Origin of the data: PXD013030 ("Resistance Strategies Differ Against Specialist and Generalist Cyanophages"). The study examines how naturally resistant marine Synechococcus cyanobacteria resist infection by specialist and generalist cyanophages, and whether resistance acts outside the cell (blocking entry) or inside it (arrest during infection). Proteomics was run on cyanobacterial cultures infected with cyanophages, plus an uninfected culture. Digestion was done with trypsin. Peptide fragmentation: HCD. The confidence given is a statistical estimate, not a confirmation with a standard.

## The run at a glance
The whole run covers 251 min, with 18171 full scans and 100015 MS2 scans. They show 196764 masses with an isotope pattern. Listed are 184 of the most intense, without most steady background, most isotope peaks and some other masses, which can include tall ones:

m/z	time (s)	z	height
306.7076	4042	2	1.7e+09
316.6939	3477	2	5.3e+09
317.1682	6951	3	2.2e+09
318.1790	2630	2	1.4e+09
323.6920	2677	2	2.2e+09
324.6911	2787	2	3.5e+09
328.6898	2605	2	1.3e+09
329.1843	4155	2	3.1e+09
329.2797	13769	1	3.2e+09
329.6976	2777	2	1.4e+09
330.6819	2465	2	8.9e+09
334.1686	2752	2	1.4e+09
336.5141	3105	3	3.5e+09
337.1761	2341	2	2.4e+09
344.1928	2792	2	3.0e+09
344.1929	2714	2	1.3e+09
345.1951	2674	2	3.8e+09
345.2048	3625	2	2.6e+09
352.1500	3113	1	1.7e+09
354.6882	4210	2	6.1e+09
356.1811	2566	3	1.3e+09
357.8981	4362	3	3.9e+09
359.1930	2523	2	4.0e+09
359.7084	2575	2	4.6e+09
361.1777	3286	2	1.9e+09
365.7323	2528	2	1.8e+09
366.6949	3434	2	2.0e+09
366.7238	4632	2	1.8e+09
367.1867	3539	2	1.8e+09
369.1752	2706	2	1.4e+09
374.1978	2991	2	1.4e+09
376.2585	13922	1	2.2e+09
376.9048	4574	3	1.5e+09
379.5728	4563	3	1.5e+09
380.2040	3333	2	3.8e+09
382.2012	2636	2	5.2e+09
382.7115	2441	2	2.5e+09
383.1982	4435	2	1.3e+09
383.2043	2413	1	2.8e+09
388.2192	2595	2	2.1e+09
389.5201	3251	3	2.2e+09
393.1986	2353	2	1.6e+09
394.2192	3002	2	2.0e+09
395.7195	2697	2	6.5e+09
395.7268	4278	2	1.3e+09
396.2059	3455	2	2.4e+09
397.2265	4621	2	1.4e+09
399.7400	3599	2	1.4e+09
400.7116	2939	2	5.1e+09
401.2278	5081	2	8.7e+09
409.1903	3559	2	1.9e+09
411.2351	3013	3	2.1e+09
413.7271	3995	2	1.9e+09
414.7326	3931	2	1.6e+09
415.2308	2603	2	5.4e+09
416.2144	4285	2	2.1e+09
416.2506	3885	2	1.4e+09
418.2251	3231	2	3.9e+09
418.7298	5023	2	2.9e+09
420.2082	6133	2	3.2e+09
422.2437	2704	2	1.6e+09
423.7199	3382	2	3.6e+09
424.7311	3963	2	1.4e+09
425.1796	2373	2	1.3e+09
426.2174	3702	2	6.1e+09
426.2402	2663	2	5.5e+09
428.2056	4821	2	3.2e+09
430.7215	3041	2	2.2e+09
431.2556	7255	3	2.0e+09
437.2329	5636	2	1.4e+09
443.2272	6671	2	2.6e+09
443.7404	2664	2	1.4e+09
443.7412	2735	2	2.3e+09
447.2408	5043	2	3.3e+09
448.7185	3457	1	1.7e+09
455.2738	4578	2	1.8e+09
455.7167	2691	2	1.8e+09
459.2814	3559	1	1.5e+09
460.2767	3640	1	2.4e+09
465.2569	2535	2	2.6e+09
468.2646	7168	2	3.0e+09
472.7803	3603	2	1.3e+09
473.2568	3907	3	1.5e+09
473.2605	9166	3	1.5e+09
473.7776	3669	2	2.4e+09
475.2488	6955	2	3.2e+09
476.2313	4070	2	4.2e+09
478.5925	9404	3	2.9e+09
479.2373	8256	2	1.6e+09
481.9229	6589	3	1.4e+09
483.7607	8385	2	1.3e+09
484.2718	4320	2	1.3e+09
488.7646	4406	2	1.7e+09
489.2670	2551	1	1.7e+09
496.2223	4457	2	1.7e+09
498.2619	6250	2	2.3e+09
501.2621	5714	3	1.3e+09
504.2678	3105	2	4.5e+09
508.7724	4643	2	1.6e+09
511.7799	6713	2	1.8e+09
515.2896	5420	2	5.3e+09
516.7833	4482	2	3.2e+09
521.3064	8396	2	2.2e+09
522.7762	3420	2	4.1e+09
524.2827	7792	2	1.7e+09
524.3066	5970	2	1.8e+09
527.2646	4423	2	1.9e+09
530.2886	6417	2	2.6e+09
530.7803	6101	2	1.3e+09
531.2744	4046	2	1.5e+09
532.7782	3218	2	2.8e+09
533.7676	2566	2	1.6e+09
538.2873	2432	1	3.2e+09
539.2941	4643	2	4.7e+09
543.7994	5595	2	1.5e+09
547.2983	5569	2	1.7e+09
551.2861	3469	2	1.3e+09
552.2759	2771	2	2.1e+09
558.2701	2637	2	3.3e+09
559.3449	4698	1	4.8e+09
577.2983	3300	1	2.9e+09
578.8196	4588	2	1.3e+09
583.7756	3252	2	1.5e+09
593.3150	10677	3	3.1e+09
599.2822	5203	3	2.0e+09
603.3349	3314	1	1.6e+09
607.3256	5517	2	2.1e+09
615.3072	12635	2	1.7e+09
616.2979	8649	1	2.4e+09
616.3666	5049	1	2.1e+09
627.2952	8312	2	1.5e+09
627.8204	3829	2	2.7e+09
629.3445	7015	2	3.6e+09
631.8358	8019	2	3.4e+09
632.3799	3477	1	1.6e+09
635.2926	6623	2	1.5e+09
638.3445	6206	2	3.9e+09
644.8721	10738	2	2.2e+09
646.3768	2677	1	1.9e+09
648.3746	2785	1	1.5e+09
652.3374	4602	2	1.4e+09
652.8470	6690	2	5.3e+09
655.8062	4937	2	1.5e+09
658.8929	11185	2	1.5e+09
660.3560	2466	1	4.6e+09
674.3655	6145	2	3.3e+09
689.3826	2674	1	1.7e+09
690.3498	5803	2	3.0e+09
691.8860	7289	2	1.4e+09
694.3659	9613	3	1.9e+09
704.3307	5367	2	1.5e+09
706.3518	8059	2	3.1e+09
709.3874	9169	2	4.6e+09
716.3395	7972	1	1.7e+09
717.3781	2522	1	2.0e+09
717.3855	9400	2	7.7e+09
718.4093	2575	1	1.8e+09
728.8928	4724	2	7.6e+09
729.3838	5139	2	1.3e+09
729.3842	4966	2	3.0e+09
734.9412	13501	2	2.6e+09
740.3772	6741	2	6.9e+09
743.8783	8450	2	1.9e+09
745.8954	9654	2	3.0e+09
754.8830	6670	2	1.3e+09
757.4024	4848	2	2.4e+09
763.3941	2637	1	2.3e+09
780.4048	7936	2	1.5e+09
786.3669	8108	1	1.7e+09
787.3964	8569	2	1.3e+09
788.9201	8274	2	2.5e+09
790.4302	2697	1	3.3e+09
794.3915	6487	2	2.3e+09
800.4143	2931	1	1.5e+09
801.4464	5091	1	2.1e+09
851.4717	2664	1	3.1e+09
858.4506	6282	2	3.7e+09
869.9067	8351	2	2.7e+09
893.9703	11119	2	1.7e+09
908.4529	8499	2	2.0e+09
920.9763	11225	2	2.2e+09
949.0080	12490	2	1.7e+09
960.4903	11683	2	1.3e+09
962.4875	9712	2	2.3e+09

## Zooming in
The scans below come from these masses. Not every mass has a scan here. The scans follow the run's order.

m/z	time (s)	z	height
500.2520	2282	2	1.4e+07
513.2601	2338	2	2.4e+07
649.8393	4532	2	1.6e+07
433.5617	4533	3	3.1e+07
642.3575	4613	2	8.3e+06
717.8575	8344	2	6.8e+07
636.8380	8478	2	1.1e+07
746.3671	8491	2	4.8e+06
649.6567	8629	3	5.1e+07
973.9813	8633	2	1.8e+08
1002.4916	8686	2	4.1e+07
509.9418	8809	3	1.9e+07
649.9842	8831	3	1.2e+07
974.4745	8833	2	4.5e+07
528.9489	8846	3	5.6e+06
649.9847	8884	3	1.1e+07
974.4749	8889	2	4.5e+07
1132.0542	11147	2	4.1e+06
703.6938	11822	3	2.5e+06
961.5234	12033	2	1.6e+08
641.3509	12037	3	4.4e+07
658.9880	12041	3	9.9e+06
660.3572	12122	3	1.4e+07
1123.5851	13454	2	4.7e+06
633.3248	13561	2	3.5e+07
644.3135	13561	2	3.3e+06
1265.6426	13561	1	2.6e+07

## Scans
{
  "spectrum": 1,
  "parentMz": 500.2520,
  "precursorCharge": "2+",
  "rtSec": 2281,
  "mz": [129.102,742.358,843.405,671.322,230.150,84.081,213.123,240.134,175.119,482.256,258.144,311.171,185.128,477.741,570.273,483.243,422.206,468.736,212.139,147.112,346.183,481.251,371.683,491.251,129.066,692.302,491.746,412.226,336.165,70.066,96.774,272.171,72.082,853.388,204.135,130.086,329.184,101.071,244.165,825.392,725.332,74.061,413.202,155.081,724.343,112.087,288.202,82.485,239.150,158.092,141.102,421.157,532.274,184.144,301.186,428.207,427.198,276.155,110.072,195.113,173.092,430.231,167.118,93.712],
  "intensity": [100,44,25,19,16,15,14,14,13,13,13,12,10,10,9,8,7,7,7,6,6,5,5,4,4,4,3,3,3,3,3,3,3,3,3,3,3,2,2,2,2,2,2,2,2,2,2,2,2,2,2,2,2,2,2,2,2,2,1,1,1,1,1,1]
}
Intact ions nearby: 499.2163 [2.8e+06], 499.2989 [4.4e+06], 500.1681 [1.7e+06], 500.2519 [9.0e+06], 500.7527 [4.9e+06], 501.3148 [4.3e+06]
Explained peaks:
- 175.119: y1
- 346.183: y3
- 483.243: y4
- 570.273: y5
- 671.322: y6
- 336.165: y6^2+
- 742.358: y7
- 371.683: y7^2+
- 843.405: y8
- 422.206: y8^2+
- 258.144: b2
- 329.184: b3
- 430.231: b4
- 825.392: b8
- 158.092: y1-NH3
- 724.343: y7-H2O
- 725.332: y7-NH3
- 240.134: b2-H2O
- 311.171: b3-H2O
- 129.102: a1
- 230.150: a2
- 301.186: a3
- 491.251: p-H2O^2+
- 155.081: internal-TA-H2O
- 173.092: internal-TA
- 72.082: Imm-V
- 74.061: Imm-T
- 110.072: Imm-H
- 112.087: Imm-R-NH3
Match: [Carbamidomethyl]-VTATSHGNR
Probability: 70%

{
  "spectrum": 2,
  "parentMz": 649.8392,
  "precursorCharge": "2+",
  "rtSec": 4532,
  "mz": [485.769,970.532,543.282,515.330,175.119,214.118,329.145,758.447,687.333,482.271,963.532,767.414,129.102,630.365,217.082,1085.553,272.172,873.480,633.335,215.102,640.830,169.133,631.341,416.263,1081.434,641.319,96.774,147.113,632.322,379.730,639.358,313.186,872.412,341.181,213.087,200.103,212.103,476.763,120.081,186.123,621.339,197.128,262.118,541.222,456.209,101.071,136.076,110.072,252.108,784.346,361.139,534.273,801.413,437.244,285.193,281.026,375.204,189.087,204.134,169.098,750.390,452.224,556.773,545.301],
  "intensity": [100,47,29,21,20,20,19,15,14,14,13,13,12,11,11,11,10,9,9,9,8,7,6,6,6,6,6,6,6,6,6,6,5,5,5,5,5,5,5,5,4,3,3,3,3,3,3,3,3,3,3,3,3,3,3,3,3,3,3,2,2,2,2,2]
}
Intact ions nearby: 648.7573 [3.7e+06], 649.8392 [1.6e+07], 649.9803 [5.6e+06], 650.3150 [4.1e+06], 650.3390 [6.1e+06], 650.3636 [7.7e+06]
Explained peaks:
- 175.119: y1
- 416.263: y3
- 515.330: y4
- 630.365: y5
- 758.447: y6
- 379.730: y6^2+
- 873.480: y7
- 437.244: y7^2+
- 970.532: y8
- 485.769: y8^2+
- 1085.553: y9
- 543.282: y9^2+
- 214.118: b3
- 329.145: b4
- 541.222: b6
- 784.346: b8
- 476.763: y8-H2O^2+
- 534.273: y9-H2O^2+
- 186.123: a3
- 640.830: p-H2O^2+
- 641.319: p-NH3^2+
- 213.087: internal-DP
- 215.102: internal-VD
- 341.181: internal-PDK
- 456.209: internal-DPDK
- 101.071: Imm-Q
Match: GGVDPDKDVQIR
Probability: 99%

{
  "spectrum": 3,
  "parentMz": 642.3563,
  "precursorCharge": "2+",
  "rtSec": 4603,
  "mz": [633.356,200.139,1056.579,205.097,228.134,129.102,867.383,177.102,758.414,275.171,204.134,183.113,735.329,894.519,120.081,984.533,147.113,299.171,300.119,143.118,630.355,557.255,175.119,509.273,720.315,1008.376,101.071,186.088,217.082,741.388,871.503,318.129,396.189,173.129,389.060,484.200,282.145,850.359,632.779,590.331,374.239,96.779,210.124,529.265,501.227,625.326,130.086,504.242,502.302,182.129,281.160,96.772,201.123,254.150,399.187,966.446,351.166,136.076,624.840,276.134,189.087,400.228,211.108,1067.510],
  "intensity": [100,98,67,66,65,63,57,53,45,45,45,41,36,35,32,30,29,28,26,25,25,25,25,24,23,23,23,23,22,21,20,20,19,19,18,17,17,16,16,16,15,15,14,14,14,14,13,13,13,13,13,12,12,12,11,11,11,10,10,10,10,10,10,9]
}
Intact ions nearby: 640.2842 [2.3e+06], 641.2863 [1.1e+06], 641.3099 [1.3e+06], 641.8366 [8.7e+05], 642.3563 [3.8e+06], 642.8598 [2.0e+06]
Explained peaks:
- 147.113: y1
- 204.134: y2
- 275.171: y3
- 374.239: y4
- 502.302: y5
- 630.355: y6
- 758.414: y7
- 871.503: y8
- 1056.579: y10
- 228.134: b2
- 299.171: b3
- 129.102: y1-H2O
- 130.086: y1-NH3
- 741.388: y7-NH3
- 210.124: b2-H2O
- 211.108: b2-NH3
- 281.160: b3-H2O
- 282.145: b3-NH3
- 396.189: b4-NH3
- 509.273: b5-NH3
- 101.071: a1
- 200.139: a2
- 633.356: p-H2O^2+
- 186.088: internal-AN
Match: QVANIQQQVAGK
Probability: 99%

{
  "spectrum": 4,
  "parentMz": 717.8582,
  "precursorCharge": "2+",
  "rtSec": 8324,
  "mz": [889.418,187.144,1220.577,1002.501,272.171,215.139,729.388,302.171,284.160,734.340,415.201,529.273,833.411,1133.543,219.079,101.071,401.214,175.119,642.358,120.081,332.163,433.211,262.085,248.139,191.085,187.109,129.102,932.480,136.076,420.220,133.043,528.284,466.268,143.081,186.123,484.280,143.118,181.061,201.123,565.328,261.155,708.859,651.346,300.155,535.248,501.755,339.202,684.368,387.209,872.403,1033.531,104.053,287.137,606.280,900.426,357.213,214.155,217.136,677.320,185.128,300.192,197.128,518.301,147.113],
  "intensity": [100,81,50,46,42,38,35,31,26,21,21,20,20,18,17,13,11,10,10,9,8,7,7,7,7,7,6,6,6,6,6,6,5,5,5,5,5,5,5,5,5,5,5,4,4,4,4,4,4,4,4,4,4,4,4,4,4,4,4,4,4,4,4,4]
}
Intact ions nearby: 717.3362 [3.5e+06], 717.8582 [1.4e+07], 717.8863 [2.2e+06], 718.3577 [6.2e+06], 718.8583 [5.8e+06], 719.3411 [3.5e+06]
Explained peaks:
- 175.119: y1
- 272.171: y2
- 401.214: y3
- 529.273: y4
- 642.358: y5
- 729.388: y6
- 889.418: y7
- 1002.501: y8
- 501.755: y8^2+
- 1133.543: y9
- 1220.577: y10
- 215.139: b2
- 302.171: b3
- 433.211: b4
- 197.128: b2-H2O
- 284.160: b3-H2O
- 415.201: b4-H2O
- 528.284: b5-H2O
- 187.144: a2
- 191.085: internal-SM-CO
- 201.123: internal-LS
- 219.079: internal-SM
- 332.163: internal-LSM
- 101.071: Imm-Q
- 104.053: Imm-M
- 133.043: Imm-C(cam)
Match: TLSMIC[Carbamidomethyl]SIQEPR
Probability: 99%

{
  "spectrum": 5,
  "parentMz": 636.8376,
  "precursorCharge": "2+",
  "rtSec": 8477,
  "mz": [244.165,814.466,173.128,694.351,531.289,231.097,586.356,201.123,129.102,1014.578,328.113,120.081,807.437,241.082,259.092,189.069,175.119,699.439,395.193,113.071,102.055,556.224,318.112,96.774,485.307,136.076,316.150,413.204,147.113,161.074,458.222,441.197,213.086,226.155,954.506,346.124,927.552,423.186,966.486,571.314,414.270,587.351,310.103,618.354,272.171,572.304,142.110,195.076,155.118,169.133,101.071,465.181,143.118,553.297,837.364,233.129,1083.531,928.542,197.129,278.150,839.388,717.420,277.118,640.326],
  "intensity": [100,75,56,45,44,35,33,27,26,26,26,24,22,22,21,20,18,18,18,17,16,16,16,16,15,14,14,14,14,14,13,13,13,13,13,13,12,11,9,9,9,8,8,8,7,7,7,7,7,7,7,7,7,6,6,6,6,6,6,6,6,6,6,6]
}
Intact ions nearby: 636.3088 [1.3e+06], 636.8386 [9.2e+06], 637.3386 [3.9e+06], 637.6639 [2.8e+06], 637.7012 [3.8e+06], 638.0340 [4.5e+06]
Explained peaks:
- 147.113: y1
- 244.165: y2
- 414.270: y4
- 485.307: y5
- 586.356: y6
- 699.439: y7
- 814.466: y8
- 927.552: y9
- 1014.578: y10
- 259.092: b2
- 346.124: b3
- 129.102: y1-H2O
- 226.155: y2-H2O
- 241.082: b2-H2O
- 328.113: b3-H2O
- 441.197: b4-H2O
- 556.224: b5-H2O
- 102.055: a1
- 231.097: a2
- 173.128: internal-SI-CO
- 201.123: internal-SI
- 316.150: internal-SID
Match: EESIDLTAGIPK
Probability: 99%

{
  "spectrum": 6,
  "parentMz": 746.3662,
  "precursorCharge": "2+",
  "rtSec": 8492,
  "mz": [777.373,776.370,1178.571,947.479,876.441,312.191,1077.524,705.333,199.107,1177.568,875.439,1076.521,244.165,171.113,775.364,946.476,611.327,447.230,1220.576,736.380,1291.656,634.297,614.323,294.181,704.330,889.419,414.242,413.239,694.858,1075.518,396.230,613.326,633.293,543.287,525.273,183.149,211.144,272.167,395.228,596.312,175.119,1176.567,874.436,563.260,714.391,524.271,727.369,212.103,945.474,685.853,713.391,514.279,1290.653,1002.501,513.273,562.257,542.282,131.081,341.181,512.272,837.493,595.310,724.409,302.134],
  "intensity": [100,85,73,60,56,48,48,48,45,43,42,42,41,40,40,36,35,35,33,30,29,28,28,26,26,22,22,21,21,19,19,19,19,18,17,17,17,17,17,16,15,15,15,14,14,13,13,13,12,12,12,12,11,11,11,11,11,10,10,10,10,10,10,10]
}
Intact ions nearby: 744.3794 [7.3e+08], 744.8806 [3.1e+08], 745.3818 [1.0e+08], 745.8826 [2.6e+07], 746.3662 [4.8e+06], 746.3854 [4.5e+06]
Explained peaks:
- 175.119: y1
- 889.419: y7
- 1002.501: y8
- 341.181: b3-H2O
- 131.081: a1
- 244.165: a2
Match: [Carbamidomethyl]-TLSMIC[Carbamidomethyl]SIQEPR
Probability: 30%

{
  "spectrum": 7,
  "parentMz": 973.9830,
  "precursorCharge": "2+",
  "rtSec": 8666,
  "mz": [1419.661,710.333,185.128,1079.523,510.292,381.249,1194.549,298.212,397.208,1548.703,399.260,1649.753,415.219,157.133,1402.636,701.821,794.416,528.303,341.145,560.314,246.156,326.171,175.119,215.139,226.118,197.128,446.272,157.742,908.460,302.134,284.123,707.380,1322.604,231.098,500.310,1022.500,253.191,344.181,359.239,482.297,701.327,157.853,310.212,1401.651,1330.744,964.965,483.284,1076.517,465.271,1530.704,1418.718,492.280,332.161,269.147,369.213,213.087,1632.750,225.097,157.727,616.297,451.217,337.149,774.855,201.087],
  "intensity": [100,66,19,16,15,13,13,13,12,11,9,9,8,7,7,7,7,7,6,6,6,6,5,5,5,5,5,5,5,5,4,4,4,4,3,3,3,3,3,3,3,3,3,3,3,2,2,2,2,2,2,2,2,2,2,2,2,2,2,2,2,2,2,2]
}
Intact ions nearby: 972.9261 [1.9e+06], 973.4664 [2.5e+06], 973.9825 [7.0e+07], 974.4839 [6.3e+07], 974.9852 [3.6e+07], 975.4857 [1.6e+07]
Explained peaks:
- 175.119: y1
- 246.156: y2
- 359.239: y3
- 446.272: y4
- 560.314: y5
- 707.380: y6
- 794.416: y7
- 908.460: y8
- 1022.500: y9
- 1079.523: y10
- 1194.549: y11
- 1322.604: y12
- 1419.661: y13
- 710.333: y13^2+
- 1548.703: y14
- 774.855: y14^2+
- 1649.753: y15
- 185.128: b2
- 298.212: b3
- 399.260: b4
- 528.303: b5
- 1401.651: y13-H2O
- 1402.636: y13-NH3
- 701.327: y13-H2O^2+
- 701.821: y13-NH3^2+
- 1530.704: y14-H2O
- 381.249: b4-H2O
- 510.292: b5-H2O
- 157.133: a2
- 500.310: a5
- 197.128: internal-LT-H2O
- 213.087: internal-TE-H2O
- 215.139: internal-LT
- 226.118: internal-PQ
- 231.098: internal-TE
- 326.171: internal-LTE-H2O
- 341.145: internal-PQD
- 344.181: internal-LTE
Match: ALLTEPQDGNNSFNSLAR
Probability: 99%

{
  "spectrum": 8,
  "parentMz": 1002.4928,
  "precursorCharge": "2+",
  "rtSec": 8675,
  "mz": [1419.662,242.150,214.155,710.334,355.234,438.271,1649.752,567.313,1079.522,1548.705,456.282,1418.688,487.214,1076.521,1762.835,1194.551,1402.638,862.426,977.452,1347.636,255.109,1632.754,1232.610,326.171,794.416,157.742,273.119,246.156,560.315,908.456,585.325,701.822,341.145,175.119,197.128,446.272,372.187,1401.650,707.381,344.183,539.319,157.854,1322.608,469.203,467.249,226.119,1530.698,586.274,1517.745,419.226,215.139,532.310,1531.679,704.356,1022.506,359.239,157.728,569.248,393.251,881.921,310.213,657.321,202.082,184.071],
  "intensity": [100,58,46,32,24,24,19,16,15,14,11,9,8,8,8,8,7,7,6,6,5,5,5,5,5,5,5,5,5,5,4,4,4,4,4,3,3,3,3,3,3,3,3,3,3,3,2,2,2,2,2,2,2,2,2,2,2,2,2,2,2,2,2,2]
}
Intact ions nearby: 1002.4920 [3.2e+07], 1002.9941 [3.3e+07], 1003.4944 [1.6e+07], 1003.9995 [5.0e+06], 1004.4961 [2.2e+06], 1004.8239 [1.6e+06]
Compared with scan 7, the neutral mass is about 57.02 Da heavier. The peaks in common include that scan's y9, y10, y11, y12, y13, y13^2+, y14 and y15. Moved by the same mass: that scan's b2 to 242.150, b3 to 355.234, b4 to 456.282, b5 to 585.325.
Explained peaks:
- 175.119: y1
- 246.156: y2
- 359.239: y3
- 446.272: y4
- 560.315: y5
- 707.381: y6
- 794.416: y7
- 908.456: y8
- 1022.506: y9
- 1079.522: y10
- 1194.551: y11
- 1322.608: y12
- 1419.662: y13
- 710.334: y13^2+
- 1548.705: y14
- 1649.752: y15
- 1762.835: y16
- 881.921: y16^2+
- 242.150: b2
- 355.234: b3
- 456.282: b4
- 585.325: b5
- 1401.650: y13-H2O
- 1402.638: y13-NH3
- 701.822: y13-NH3^2+
- 1530.698: y14-H2O
- 1531.679: y14-NH3
- 438.271: b4-H2O
- 567.313: b5-H2O
- 214.155: a2
- 184.071: internal-NS-H2O
- 197.128: internal-LT-H2O
- 202.082: internal-NS
- 215.139: internal-LT
- 226.119: internal-PQ
- 326.171: internal-LTE-H2O
- 341.145: internal-PQD
- 344.183: internal-LTE
Match: [Carbamidomethyl]-ALLTEPQDGNNSFNSLAR
Probability: 70%

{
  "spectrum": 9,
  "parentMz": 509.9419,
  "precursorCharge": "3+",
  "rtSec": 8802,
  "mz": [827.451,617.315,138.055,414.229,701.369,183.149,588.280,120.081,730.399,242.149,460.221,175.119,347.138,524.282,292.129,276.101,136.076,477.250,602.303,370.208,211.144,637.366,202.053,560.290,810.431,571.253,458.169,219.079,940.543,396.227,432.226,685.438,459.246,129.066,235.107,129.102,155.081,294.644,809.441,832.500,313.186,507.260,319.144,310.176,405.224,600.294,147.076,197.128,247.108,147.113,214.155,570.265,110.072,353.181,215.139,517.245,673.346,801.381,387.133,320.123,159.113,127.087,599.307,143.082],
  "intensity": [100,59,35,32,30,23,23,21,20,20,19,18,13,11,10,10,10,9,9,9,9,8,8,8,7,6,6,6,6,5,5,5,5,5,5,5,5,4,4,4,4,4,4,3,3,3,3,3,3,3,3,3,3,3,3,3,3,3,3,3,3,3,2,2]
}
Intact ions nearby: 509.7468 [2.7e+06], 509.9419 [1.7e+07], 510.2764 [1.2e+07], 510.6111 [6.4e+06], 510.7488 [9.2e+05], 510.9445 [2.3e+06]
Explained peaks:
- 175.119: y1
- 459.246: y3
- 560.290: y4
- 617.315: y5
- 730.399: y6
- 827.451: y7
- 414.229: y7^2+
- 940.543: y8
- 219.079: b2
- 276.101: b3
- 347.138: b4
- 460.221: b5
- 588.280: b6
- 701.369: b7
- 599.307: y5-H2O
- 809.441: y7-H2O
- 810.431: y7-NH3
- 405.224: y7-H2O^2+
- 155.081: b2-CH4SO
- 396.227: b5-CH4SO
- 524.282: b6-CH4SO
- 570.265: b6-H2O
- 571.253: b6-NH3
- 637.366: b7-CH4SO
- 319.144: a4
- 432.226: a5
- 129.066: internal-GA
- 183.149: internal-IP-CO
- 211.144: internal-IP
- 214.155: internal-LQ-CO
- 242.149: internal-LQ
- 313.186: internal-ALQ
- 370.208: internal-GALQ
- 110.072: Imm-H
- 120.081: Imm-F
Match: AM[Oxidation]GALQIPIGTFHR
Probability: 99%

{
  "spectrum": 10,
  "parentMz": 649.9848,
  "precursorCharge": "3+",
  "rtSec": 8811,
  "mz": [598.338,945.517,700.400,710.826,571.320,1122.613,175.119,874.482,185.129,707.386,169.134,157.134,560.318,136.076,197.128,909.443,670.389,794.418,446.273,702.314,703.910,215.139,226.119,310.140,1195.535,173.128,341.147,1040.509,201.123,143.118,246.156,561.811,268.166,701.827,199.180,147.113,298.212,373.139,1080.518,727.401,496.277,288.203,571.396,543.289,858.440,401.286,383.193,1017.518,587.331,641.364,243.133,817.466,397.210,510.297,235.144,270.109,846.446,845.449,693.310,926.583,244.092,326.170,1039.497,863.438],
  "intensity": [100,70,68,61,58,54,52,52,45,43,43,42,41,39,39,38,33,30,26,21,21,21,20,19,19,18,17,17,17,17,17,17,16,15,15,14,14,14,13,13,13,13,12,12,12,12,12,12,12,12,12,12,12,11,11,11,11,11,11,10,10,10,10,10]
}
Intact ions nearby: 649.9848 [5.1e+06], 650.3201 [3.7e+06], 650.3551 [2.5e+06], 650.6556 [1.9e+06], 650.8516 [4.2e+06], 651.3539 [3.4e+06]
Against scan 7, the neutral mass is about 0.98 Da heavier. Shared peaks include scan 7's b2, b3, y1, y2, y4, y5, y6 and y7. Shifted by that mass, divided by the ion's charge: that scan's y8 to 909.443, y11 to 1195.535, y13^2+ to 710.826.
Explained peaks:
- 175.119: y1
- 246.156: y2
- 446.273: y4
- 560.318: y5
- 707.386: y6
- 794.418: y7
- 909.443: y8
- 1195.535: y11
- 710.826: y13^2+
- 185.129: b2
- 298.212: b3
- 1039.497: b10
- 543.289: y5-NH3
- 701.827: y13-H2O^2+
- 702.314: y13-NH3^2+
- 510.297: b5-H2O
- 157.134: a2
- 341.147: internal-PQD
Match: ALLTEPQDGNN[Deamidated]SFNSLAR
Probability: 95%

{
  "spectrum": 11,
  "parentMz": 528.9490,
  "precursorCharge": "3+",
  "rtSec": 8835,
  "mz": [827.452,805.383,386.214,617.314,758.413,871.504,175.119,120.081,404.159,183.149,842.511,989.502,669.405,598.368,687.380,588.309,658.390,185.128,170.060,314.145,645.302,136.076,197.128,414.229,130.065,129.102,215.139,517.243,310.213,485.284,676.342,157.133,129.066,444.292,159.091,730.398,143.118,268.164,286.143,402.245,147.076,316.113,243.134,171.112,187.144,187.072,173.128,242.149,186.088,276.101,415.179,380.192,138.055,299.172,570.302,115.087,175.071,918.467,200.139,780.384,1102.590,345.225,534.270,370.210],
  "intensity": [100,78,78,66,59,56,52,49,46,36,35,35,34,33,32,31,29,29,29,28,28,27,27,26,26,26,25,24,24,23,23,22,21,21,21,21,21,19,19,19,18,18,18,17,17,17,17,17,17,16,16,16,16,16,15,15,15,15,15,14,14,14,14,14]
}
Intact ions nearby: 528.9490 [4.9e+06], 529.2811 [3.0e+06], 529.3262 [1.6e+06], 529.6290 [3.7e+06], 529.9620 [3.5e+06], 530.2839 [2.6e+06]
Against scan 9, this peptide measures about 57.02 Da heavier. Shared peaks include scan 9's y1, y5, y6, y7 and y7^2+. Shifted by that mass: that scan's b2 to 276.101, b4 to 404.159, b5 to 517.243, b6 to 645.302.
Explained peaks:
- 175.119: y1
- 617.314: y5
- 730.398: y6
- 827.452: y7
- 414.229: y7^2+
- 129.066: b1
- 276.101: b2
- 404.159: b4
- 517.243: b5
- 645.302: b6
- 242.149: internal-GAL
- 268.164: internal-PIG
- 370.210: internal-GALQ
- 120.081: Imm-F
Match: [Carbamidomethyl]-AM[Oxidation]GALQIPIGTFHR
Probability: 90%

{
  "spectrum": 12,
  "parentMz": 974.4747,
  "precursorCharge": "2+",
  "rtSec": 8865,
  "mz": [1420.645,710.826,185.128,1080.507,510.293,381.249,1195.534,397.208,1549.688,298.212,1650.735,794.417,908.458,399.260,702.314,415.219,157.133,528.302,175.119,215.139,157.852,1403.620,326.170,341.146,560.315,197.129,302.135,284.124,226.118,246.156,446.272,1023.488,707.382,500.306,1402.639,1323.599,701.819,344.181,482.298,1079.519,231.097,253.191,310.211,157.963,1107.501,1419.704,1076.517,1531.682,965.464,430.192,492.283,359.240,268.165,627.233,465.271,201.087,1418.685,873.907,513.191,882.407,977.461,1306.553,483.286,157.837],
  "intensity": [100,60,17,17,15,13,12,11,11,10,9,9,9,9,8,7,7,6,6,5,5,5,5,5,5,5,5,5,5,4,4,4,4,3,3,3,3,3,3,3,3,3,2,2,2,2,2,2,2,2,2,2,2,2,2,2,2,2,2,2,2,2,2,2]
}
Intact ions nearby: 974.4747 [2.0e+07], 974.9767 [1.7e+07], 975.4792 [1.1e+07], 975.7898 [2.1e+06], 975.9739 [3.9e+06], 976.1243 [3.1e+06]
Same neutral mass as scan 10, at another charge. A modification may sit on another residue here, which would move the fragments between the two sites. Shared peaks include scan 10's y1, y2, y4, y5, y6, y7, y11 and y13^2+.
Explained peaks:
- 175.119: y1
- 246.156: y2
- 359.240: y3
- 446.272: y4
- 560.315: y5
- 707.382: y6
- 794.417: y7
- 908.458: y8
- 1023.488: y9
- 1080.507: y10
- 1195.534: y11
- 1323.599: y12
- 1420.645: y13
- 710.826: y13^2+
- 1549.688: y14
- 1650.735: y15
- 882.407: y16^2+
- 185.128: b2
- 298.212: b3
- 399.260: b4
- 528.302: b5
- 1306.553: y12-NH3
- 1402.639: y13-H2O
- 1403.620: y13-NH3
- 701.819: y13-H2O^2+
- 702.314: y13-NH3^2+
- 1531.682: y14-H2O
- 873.907: y16-NH3^2+
- 381.249: b4-H2O
- 510.293: b5-H2O
- 157.133: a2
- 500.306: a5
- 965.464: p-H2O^2+
- 197.129: internal-LT-H2O
- 215.139: internal-LT
- 226.118: internal-PQ
- 231.097: internal-TE
- 326.170: internal-LTE-H2O
- 341.146: internal-PQD
- 344.181: internal-LTE
- 513.191: internal-PQDGN[Deamidated]
- 627.233: internal-PQDGN[Deamidated]N
Match: ALLTEPQDGN[Deamidated]NSFNSLAR
Probability: 95%

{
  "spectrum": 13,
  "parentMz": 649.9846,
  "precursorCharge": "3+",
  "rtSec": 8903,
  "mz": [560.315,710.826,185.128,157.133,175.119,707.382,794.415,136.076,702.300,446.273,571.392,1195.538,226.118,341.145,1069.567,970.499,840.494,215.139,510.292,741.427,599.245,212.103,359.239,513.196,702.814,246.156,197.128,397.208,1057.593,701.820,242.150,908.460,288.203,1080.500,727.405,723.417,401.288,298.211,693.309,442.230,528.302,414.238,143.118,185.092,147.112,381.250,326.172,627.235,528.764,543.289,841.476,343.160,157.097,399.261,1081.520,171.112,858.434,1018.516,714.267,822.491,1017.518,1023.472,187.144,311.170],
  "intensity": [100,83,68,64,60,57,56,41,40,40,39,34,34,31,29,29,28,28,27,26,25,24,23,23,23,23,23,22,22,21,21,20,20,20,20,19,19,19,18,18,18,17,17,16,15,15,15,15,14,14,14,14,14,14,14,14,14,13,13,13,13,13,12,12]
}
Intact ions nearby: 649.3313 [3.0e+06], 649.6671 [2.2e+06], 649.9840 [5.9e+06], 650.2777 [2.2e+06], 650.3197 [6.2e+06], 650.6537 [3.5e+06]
Same precursor as scan 10, but 2 min later. A modification may sit on another residue here, which would move the fragments between the two sites. Recurring here: scan 10's y1, y2, y4, y5, y6, y7, y11 and y13^2+.
Explained peaks:
- 175.119: y1
- 246.156: y2
- 359.239: y3
- 446.273: y4
- 560.315: y5
- 707.382: y6
- 794.415: y7
- 908.460: y8
- 1080.500: y10
- 1195.538: y11
- 710.826: y13^2+
- 185.128: b2
- 298.211: b3
- 399.261: b4
- 528.302: b5
- 543.289: y5-NH3
- 701.820: y13-H2O^2+
- 381.250: b4-H2O
- 510.292: b5-H2O
- 157.133: a2
- 187.144: internal-LT-CO
- 197.128: internal-LT-H2O
- 215.139: internal-LT
- 226.118: internal-PQ
- 341.145: internal-PQD
- 513.196: internal-PQDGN[Deamidated]
- 627.235: internal-PQDGN[Deamidated]N
Match: ALLTEPQDGN[Deamidated]NSFNSLAR
Probability: 90%
Not ruled out: ALLTEPQDGNN[Deamidated]SFNSLAR 5%
The site of the modification is ambiguous.

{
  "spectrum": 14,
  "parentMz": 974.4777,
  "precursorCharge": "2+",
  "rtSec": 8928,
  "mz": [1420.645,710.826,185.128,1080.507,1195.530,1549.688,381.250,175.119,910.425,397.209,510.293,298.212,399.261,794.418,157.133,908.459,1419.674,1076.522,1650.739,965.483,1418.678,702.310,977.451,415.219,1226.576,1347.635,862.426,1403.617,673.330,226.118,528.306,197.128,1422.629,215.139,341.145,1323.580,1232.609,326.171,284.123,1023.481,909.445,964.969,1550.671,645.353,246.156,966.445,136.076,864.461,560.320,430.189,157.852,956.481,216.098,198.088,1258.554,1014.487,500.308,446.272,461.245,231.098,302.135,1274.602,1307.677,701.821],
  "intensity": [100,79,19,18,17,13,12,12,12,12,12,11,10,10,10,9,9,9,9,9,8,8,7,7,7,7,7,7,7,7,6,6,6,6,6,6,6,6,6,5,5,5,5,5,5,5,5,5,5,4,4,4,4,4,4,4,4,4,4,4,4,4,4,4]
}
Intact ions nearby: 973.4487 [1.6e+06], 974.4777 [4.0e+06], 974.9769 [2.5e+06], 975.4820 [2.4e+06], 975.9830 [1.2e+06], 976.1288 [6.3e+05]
Same precursor as scan 12. The peaks in common include that scan's y9, y10, y11, y12, y13, y13^2+, y14 and y15.
Explained peaks:
- 175.119: y1
- 246.156: y2
- 446.272: y4
- 560.320: y5
- 794.418: y7
- 908.459: y8
- 1023.481: y9
- 1080.507: y10
- 1195.530: y11
- 1323.580: y12
- 1420.645: y13
- 710.826: y13^2+
- 1549.688: y14
- 1650.739: y15
- 185.128: b2
- 298.212: b3
- 399.261: b4
- 528.306: b5
- 1403.617: y13-NH3
- 701.821: y13-H2O^2+
- 702.310: y13-NH3^2+
- 381.250: b4-H2O
- 510.293: b5-H2O
- 157.133: a2
- 500.308: a5
- 197.128: internal-LT-H2O
- 215.139: internal-LT
- 226.118: internal-PQ
- 231.098: internal-TE
- 341.145: internal-PQD
Match: ALLTEPQDGN[Deamidated]NSFNSLAR
Probability: 55%
Not ruled out: ALLTEPQDGNN[Deamidated]SFNSLAR 45%
The site of the modification is ambiguous.

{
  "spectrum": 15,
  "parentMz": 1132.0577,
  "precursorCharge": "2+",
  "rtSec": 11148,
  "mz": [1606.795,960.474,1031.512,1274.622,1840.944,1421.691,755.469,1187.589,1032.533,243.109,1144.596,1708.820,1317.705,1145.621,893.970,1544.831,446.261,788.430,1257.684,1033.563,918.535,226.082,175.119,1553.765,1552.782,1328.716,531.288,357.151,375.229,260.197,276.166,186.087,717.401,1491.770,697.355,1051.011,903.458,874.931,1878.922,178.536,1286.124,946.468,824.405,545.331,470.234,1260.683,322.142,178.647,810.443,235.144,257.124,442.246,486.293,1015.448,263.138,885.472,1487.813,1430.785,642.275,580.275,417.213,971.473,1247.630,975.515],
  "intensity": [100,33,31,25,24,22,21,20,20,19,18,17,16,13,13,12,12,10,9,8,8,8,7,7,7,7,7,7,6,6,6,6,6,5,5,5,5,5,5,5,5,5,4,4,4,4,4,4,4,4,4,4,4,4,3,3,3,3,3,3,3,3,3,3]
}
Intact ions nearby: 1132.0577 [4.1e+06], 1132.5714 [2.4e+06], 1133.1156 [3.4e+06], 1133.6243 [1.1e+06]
Explained peaks:
- 175.119: y1
- 276.166: y2
- 975.515: y8
- 1187.589: y10
- 1274.622: y11
- 1421.691: y12
- 1708.820: y14
- 1878.922: y16
- 186.087: b2
- 257.124: b3
- 824.405: b8-H2O
- 971.473: b9-H2O
Match: GQAQGLTWFSPDEEQTLVTR
Probability: 99%

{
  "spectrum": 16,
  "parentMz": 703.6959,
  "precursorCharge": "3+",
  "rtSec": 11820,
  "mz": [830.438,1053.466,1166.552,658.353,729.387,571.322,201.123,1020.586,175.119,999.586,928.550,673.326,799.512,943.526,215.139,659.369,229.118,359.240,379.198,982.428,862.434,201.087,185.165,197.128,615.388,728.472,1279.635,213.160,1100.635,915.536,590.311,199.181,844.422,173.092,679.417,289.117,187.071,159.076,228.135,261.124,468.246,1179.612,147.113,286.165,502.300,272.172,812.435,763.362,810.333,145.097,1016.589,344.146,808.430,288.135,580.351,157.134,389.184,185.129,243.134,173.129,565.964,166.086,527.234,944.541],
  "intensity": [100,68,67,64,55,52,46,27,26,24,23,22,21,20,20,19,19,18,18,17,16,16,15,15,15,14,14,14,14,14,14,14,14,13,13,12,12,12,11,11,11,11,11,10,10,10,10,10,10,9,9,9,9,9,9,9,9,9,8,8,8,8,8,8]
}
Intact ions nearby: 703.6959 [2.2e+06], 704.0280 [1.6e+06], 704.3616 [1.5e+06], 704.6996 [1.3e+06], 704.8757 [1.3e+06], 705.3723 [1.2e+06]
Explained peaks:
- 175.119: y1
- 359.240: y3
- 571.322: y5
- 286.165: y5^2+
- 658.353: y6
- 729.387: y7
- 830.438: y8
- 943.526: y9
- 229.118: b2
- 982.428: b9
- 1053.466: b10
- 527.234: b10^2+
- 1166.552: b11
- 1279.635: b12
- 812.435: y8-H2O
- 201.123: a2
- 145.097: internal-TA-CO
- 157.134: internal-IA-CO
- 159.076: internal-AS
- 173.092: internal-TA
- 185.129: internal-IA
- 187.071: internal-DA
- 197.128: internal-IT-H2O
- 201.087: internal-AE
- 215.139: internal-IT
- 243.134: internal-EL
Match: DIAELDHGMALITASPDALR
Probability: 99%

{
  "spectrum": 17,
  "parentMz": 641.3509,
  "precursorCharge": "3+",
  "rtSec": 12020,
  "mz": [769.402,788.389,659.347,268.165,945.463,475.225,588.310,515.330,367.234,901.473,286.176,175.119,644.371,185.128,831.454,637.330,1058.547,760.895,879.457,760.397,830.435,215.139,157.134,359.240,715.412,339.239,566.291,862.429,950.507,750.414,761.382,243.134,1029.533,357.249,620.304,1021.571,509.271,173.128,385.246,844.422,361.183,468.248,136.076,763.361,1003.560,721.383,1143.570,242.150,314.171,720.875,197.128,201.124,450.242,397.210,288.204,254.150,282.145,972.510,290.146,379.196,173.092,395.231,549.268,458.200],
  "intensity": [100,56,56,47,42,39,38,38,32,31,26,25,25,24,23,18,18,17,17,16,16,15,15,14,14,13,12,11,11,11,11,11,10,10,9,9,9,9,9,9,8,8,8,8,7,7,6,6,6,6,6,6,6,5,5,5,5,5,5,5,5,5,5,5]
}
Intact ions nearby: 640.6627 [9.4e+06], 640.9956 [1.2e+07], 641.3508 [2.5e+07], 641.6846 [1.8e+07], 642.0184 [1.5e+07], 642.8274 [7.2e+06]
Explained peaks:
- 175.119: y1
- 290.146: y2
- 361.183: y3
- 475.225: y4
- 588.310: y5
- 659.347: y6
- 788.389: y7
- 901.473: y8
- 972.510: y9
- 1029.533: y10
- 1143.570: y11
- 720.875: y14^2+
- 769.402: y15^2+
- 185.128: b2
- 286.176: b3
- 385.246: b4
- 1021.571: b11
- 458.200: y4-NH3
- 760.397: y15-H2O^2+
- 760.895: y15-NH3^2+
- 268.165: b3-H2O
- 367.234: b4-H2O
- 1003.560: b11-H2O
- 157.134: a2
- 357.249: a4
- 173.092: internal-AT
- 173.128: internal-TV-CO
- 197.128: internal-VP
- 201.124: internal-TV
- 242.150: internal-GAL
- 282.145: internal-PPS
- 395.231: internal-TVPP
- 509.271: internal-PPSLN
- 566.291: internal-PPSLNG
- 721.383: y14^2+ M+1
Match: IATVPPSLNGALEALNADR
Probability: 99%
Probably mixed in: EIATAYNVLDDAEGVALR/3 at m/z 640.66, with b2 243.134, y2 288.204, b3 314.171, y3 359.240, y5 515.330, y6 644.371, y7 715.412, b7 763.361, y8 830.435, b8 862.429, y9 945.463, y10 1058.547

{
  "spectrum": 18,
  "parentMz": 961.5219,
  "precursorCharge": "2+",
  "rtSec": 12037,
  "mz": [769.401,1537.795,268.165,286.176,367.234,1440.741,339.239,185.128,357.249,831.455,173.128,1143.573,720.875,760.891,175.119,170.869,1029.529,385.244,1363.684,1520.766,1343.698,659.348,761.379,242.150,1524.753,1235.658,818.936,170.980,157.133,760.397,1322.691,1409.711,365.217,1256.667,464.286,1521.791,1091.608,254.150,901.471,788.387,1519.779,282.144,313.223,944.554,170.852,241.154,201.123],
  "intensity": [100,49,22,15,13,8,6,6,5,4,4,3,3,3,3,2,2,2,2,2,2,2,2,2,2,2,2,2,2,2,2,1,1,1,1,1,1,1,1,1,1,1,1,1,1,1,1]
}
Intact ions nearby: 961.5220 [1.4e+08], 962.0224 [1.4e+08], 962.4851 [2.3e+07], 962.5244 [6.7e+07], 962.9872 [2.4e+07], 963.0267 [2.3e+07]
The same neutral mass as scan 17, in a different charge state and at about the same time. The peaks in common include scan 17's y1, y6, y7, y8, y10, y11, y14^2+ and y15^2+.
Explained peaks:
- 175.119: y1
- 659.348: y6
- 788.387: y7
- 901.471: y8
- 1029.529: y10
- 1143.573: y11
- 1256.667: y12
- 1343.698: y13
- 1440.741: y14
- 720.875: y14^2+
- 1537.795: y15
- 769.401: y15^2+
- 818.936: y16^2+
- 185.128: b2
- 286.176: b3
- 385.244: b4
- 1519.779: y15-H2O
- 1520.766: y15-NH3
- 760.397: y15-H2O^2+
- 760.891: y15-NH3^2+
- 268.165: b3-H2O
- 367.234: b4-H2O
- 464.286: b5-H2O
- 157.133: a2
- 357.249: a4
- 173.128: internal-TV-CO
- 201.123: internal-TV
- 282.144: internal-PPS
Match: IATVPPSLNGALEALNADR
Probability: 99%
Probably mixed in: AAVSADSSGSFIGGGELASLK/2 at m/z 962.49, with b3 242.150, y9 831.455, y11 1091.608, y13 1235.658, y14 1322.691, y16 1524.753

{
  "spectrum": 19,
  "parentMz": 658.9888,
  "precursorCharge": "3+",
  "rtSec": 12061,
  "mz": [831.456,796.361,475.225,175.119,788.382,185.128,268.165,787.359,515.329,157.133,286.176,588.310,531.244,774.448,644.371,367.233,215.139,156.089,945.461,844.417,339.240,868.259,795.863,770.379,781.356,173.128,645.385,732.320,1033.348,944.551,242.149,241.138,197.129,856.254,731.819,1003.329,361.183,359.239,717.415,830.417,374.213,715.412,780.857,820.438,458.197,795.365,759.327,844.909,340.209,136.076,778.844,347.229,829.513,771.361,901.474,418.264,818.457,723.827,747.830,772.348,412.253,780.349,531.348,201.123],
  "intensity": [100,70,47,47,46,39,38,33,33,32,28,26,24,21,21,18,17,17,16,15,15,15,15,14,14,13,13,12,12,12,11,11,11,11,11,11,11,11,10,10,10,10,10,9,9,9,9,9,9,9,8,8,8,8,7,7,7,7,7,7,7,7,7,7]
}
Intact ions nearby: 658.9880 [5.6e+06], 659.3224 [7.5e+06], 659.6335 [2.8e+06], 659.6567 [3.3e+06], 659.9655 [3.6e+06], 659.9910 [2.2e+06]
Explained peaks: no assignments
Match: unknown

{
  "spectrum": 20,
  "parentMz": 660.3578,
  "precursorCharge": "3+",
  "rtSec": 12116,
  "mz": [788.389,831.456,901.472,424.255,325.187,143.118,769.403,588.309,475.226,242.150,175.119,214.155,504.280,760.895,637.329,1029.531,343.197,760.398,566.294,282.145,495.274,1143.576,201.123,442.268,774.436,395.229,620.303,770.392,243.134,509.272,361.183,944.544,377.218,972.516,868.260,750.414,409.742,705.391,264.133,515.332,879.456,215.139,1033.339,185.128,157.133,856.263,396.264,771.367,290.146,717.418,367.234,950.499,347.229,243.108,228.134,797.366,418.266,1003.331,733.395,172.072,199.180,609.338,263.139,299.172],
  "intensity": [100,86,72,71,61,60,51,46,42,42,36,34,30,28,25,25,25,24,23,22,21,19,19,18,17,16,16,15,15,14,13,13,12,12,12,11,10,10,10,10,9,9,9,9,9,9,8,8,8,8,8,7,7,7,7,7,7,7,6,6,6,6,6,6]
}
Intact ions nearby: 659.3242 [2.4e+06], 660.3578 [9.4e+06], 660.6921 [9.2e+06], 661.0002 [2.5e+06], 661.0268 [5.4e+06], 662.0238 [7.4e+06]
Against scan 17, the neutral mass is about 57.02 Da heavier. Recurring here: that scan's y4, y5, y7, y8, y9, y10, y11 and y15^2+. Moved by the same mass: scan 17's b2 to 242.150, b3 to 343.197, b4 to 442.268.
Explained peaks:
- 175.119: y1
- 290.146: y2
- 361.183: y3
- 475.226: y4
- 588.309: y5
- 788.389: y7
- 901.472: y8
- 972.516: y9
- 1029.531: y10
- 1143.576: y11
- 769.403: y15^2+
- 242.150: b2
- 343.197: b3
- 442.268: b4
- 771.367: y7-NH3
- 760.398: y15-H2O^2+
- 760.895: y15-NH3^2+
- 325.187: b3-H2O
- 424.255: b4-H2O
- 705.391: b7-H2O
- 143.118: a1
- 214.155: a2
- 157.133: internal-AL-CO
- 172.072: internal-NG
- 185.128: internal-AL
- 201.123: internal-TV
- 215.139: internal-LE-CO
- 228.134: internal-LN
- 243.108: internal-NGA
- 243.134: internal-LE
- 264.133: internal-PPS-H2O
- 282.145: internal-PPS
- 299.172: internal-ALN
- 395.229: internal-TVPP
- 509.272: internal-PPSLN
- 566.294: internal-PPSLNG
Match: [Carbamidomethyl]-IATVPPSLNGALEALNADR
Probability: 70%

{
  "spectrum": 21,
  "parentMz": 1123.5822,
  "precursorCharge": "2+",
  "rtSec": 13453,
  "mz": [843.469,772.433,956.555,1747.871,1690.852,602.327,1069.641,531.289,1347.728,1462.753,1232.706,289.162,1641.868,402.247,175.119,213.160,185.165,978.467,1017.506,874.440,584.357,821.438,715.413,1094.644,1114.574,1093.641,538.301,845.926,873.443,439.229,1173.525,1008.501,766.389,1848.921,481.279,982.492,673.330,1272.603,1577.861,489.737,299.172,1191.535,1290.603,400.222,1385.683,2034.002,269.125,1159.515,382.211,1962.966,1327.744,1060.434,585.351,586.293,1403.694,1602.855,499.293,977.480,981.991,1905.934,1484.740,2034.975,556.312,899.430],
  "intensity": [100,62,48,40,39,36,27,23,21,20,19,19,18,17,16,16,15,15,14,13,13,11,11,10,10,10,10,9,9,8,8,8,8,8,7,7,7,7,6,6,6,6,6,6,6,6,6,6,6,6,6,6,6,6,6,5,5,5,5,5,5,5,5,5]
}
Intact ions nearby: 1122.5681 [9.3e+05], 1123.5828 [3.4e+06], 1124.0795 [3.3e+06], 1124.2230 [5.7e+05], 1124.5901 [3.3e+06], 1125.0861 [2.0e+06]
Explained peaks:
- 175.119: y1
- 289.162: y2
- 402.247: y3
- 531.289: y4
- 602.327: y5
- 715.413: y6
- 772.433: y7
- 843.469: y8
- 956.555: y9
- 1069.641: y10
- 1232.706: y11
- 1347.728: y12
- 1462.753: y13
- 1690.852: y15
- 845.926: y15^2+
- 1747.871: y16
- 874.440: y16^2+
- 1848.921: y17
- 1905.934: y18
- 1962.966: y19
- 981.991: y19^2+
- 2034.002: y20
- 1017.506: y20^2+
- 213.160: b2
- 499.293: b6
- 556.312: b7
- 899.430: b10
- 1290.603: b13
- 1403.694: b14
- 1008.501: y20-H2O^2+
- 481.279: b6-H2O
- 538.301: b7-H2O
- 766.389: b9-H2O
- 1159.515: b12-H2O
- 1272.603: b13-H2O
- 1385.683: b14-H2O
- 185.165: a2
- 1114.574: p-H2O^2+
- 982.492: y19^2+ M+1
Match: LVAGGTGPMDDYLIAGLAEINR
Probability: 99%

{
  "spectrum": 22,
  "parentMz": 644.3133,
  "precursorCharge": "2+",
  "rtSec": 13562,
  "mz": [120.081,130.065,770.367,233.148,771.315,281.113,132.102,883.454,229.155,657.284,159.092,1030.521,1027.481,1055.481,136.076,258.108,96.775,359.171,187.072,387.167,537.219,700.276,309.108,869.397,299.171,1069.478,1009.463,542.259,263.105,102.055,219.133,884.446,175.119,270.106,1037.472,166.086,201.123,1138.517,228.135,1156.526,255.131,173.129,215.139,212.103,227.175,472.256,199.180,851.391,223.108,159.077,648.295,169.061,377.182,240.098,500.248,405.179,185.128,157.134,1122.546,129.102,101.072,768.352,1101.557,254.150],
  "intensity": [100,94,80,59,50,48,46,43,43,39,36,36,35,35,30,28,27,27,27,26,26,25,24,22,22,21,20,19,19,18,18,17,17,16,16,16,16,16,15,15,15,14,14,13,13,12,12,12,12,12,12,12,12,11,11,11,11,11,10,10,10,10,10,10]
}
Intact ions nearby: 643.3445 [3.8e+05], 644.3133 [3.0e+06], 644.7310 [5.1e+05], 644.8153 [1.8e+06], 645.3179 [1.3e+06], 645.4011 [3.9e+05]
Explained peaks:
- 132.102: y1
- 233.148: y2
- 657.284: y5
- 770.367: y6
- 883.454: y7
- 1030.521: y8
- 1101.557: y9
- 187.072: b2
- 258.108: b3
- 405.179: b4
- 768.352: b7
- 869.397: b8
- 1055.481: b9
- 1156.526: b10
- 215.139: y2-H2O
- 169.061: b2-H2O
- 240.098: b3-H2O
- 387.167: b4-H2O
- 500.248: b5-H2O
- 851.391: b8-H2O
- 1037.472: b9-H2O
- 1138.517: b10-H2O
- 102.055: a1
- 159.077: a2
- 377.182: a4
- 1027.481: a9
- 199.180: internal-IL-CO
- 227.175: internal-IL
- 120.081: Imm-F
- 159.092: Imm-W
Match: EGAFILDTWTL with a sodium ion in place of a proton (+21.982 Da); the site is not settled
Probability: 90%

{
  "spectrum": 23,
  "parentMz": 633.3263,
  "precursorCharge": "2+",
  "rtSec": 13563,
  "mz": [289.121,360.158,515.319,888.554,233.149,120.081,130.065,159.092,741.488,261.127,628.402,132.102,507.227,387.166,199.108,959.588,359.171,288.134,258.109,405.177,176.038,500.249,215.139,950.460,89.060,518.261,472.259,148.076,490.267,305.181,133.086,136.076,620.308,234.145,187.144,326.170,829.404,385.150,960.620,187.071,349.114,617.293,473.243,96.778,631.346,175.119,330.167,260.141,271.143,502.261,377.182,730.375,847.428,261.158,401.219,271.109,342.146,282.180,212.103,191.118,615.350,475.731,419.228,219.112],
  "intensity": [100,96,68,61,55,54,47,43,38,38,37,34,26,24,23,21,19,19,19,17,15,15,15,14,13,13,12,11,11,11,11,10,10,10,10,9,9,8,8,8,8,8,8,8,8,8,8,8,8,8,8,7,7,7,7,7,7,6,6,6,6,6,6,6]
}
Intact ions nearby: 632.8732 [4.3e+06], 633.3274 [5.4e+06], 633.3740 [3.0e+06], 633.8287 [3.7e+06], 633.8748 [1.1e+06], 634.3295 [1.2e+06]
Against scan 22, the neutral mass is about 21.97 Da lighter. The peaks in common include that scan's b2, b3, b4, y1 and y2. Shifted by that mass: that scan's b8 to 847.428.
Explained peaks:
- 132.102: y1
- 233.149: y2
- 419.228: y3
- 187.071: b2
- 258.109: b3
- 405.177: b4
- 518.261: b5
- 631.346: b6
- 847.428: b8
- 215.139: y2-H2O
- 401.219: y3-H2O
- 502.261: y4-H2O
- 617.293: y5-H2O
- 730.375: y6-H2O
- 387.166: b4-H2O
- 500.249: b5-H2O
- 829.404: b8-H2O
- 377.182: a4
- 490.267: a5
- 330.167: internal-LDT
- 120.081: Imm-F
- 159.092: Imm-W
Match: EGAFILDTWTL
Probability: 99%

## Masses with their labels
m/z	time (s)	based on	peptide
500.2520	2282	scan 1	[Carbamidomethyl]-VTATSHGNR (uncertain)
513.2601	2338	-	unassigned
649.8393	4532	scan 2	GGVDPDKDVQIR
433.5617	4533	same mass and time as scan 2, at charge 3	GGVDPDKDVQIR
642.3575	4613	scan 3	QVANIQQQVAGK
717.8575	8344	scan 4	TLSMIC[Carbamidomethyl]SIQEPR
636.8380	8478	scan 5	EESIDLTAGIPK
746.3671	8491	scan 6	[Carbamidomethyl]-TLSMIC[Carbamidomethyl]SIQEPR (only a guess)
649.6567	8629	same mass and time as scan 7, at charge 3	ALLTEPQDGNNSFNSLAR
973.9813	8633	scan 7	ALLTEPQDGNNSFNSLAR
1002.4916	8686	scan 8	[Carbamidomethyl]-ALLTEPQDGNNSFNSLAR (uncertain)
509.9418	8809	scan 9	AM[Oxidation]GALQIPIGTFHR
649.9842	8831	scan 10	ALLTEPQDGNN[Deamidated]SFNSLAR
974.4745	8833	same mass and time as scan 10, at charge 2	ALLTEPQDGNN[Deamidated]SFNSLAR
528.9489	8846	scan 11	[Carbamidomethyl]-AM[Oxidation]GALQIPIGTFHR
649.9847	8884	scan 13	ALLTEPQDGN[Deamidated]NSFNSLAR (site uncertain)
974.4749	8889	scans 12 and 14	ALLTEPQDGN[Deamidated]NSFNSLAR
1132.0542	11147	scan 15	GQAQGLTWFSPDEEQTLVTR
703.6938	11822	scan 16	DIAELDHGMALITASPDALR
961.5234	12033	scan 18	IATVPPSLNGALEALNADR
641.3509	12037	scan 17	IATVPPSLNGALEALNADR
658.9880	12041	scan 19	unassigned
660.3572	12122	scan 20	[Carbamidomethyl]-IATVPPSLNGALEALNADR (uncertain)
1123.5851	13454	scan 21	LVAGGTGPMDDYLIAGLAEINR
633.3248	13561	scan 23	EGAFILDTWTL
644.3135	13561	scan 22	EGAFILDTWTL plus a sodium ion in place of a proton (+21.982 Da), site not determined
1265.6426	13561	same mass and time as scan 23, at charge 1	EGAFILDTWTL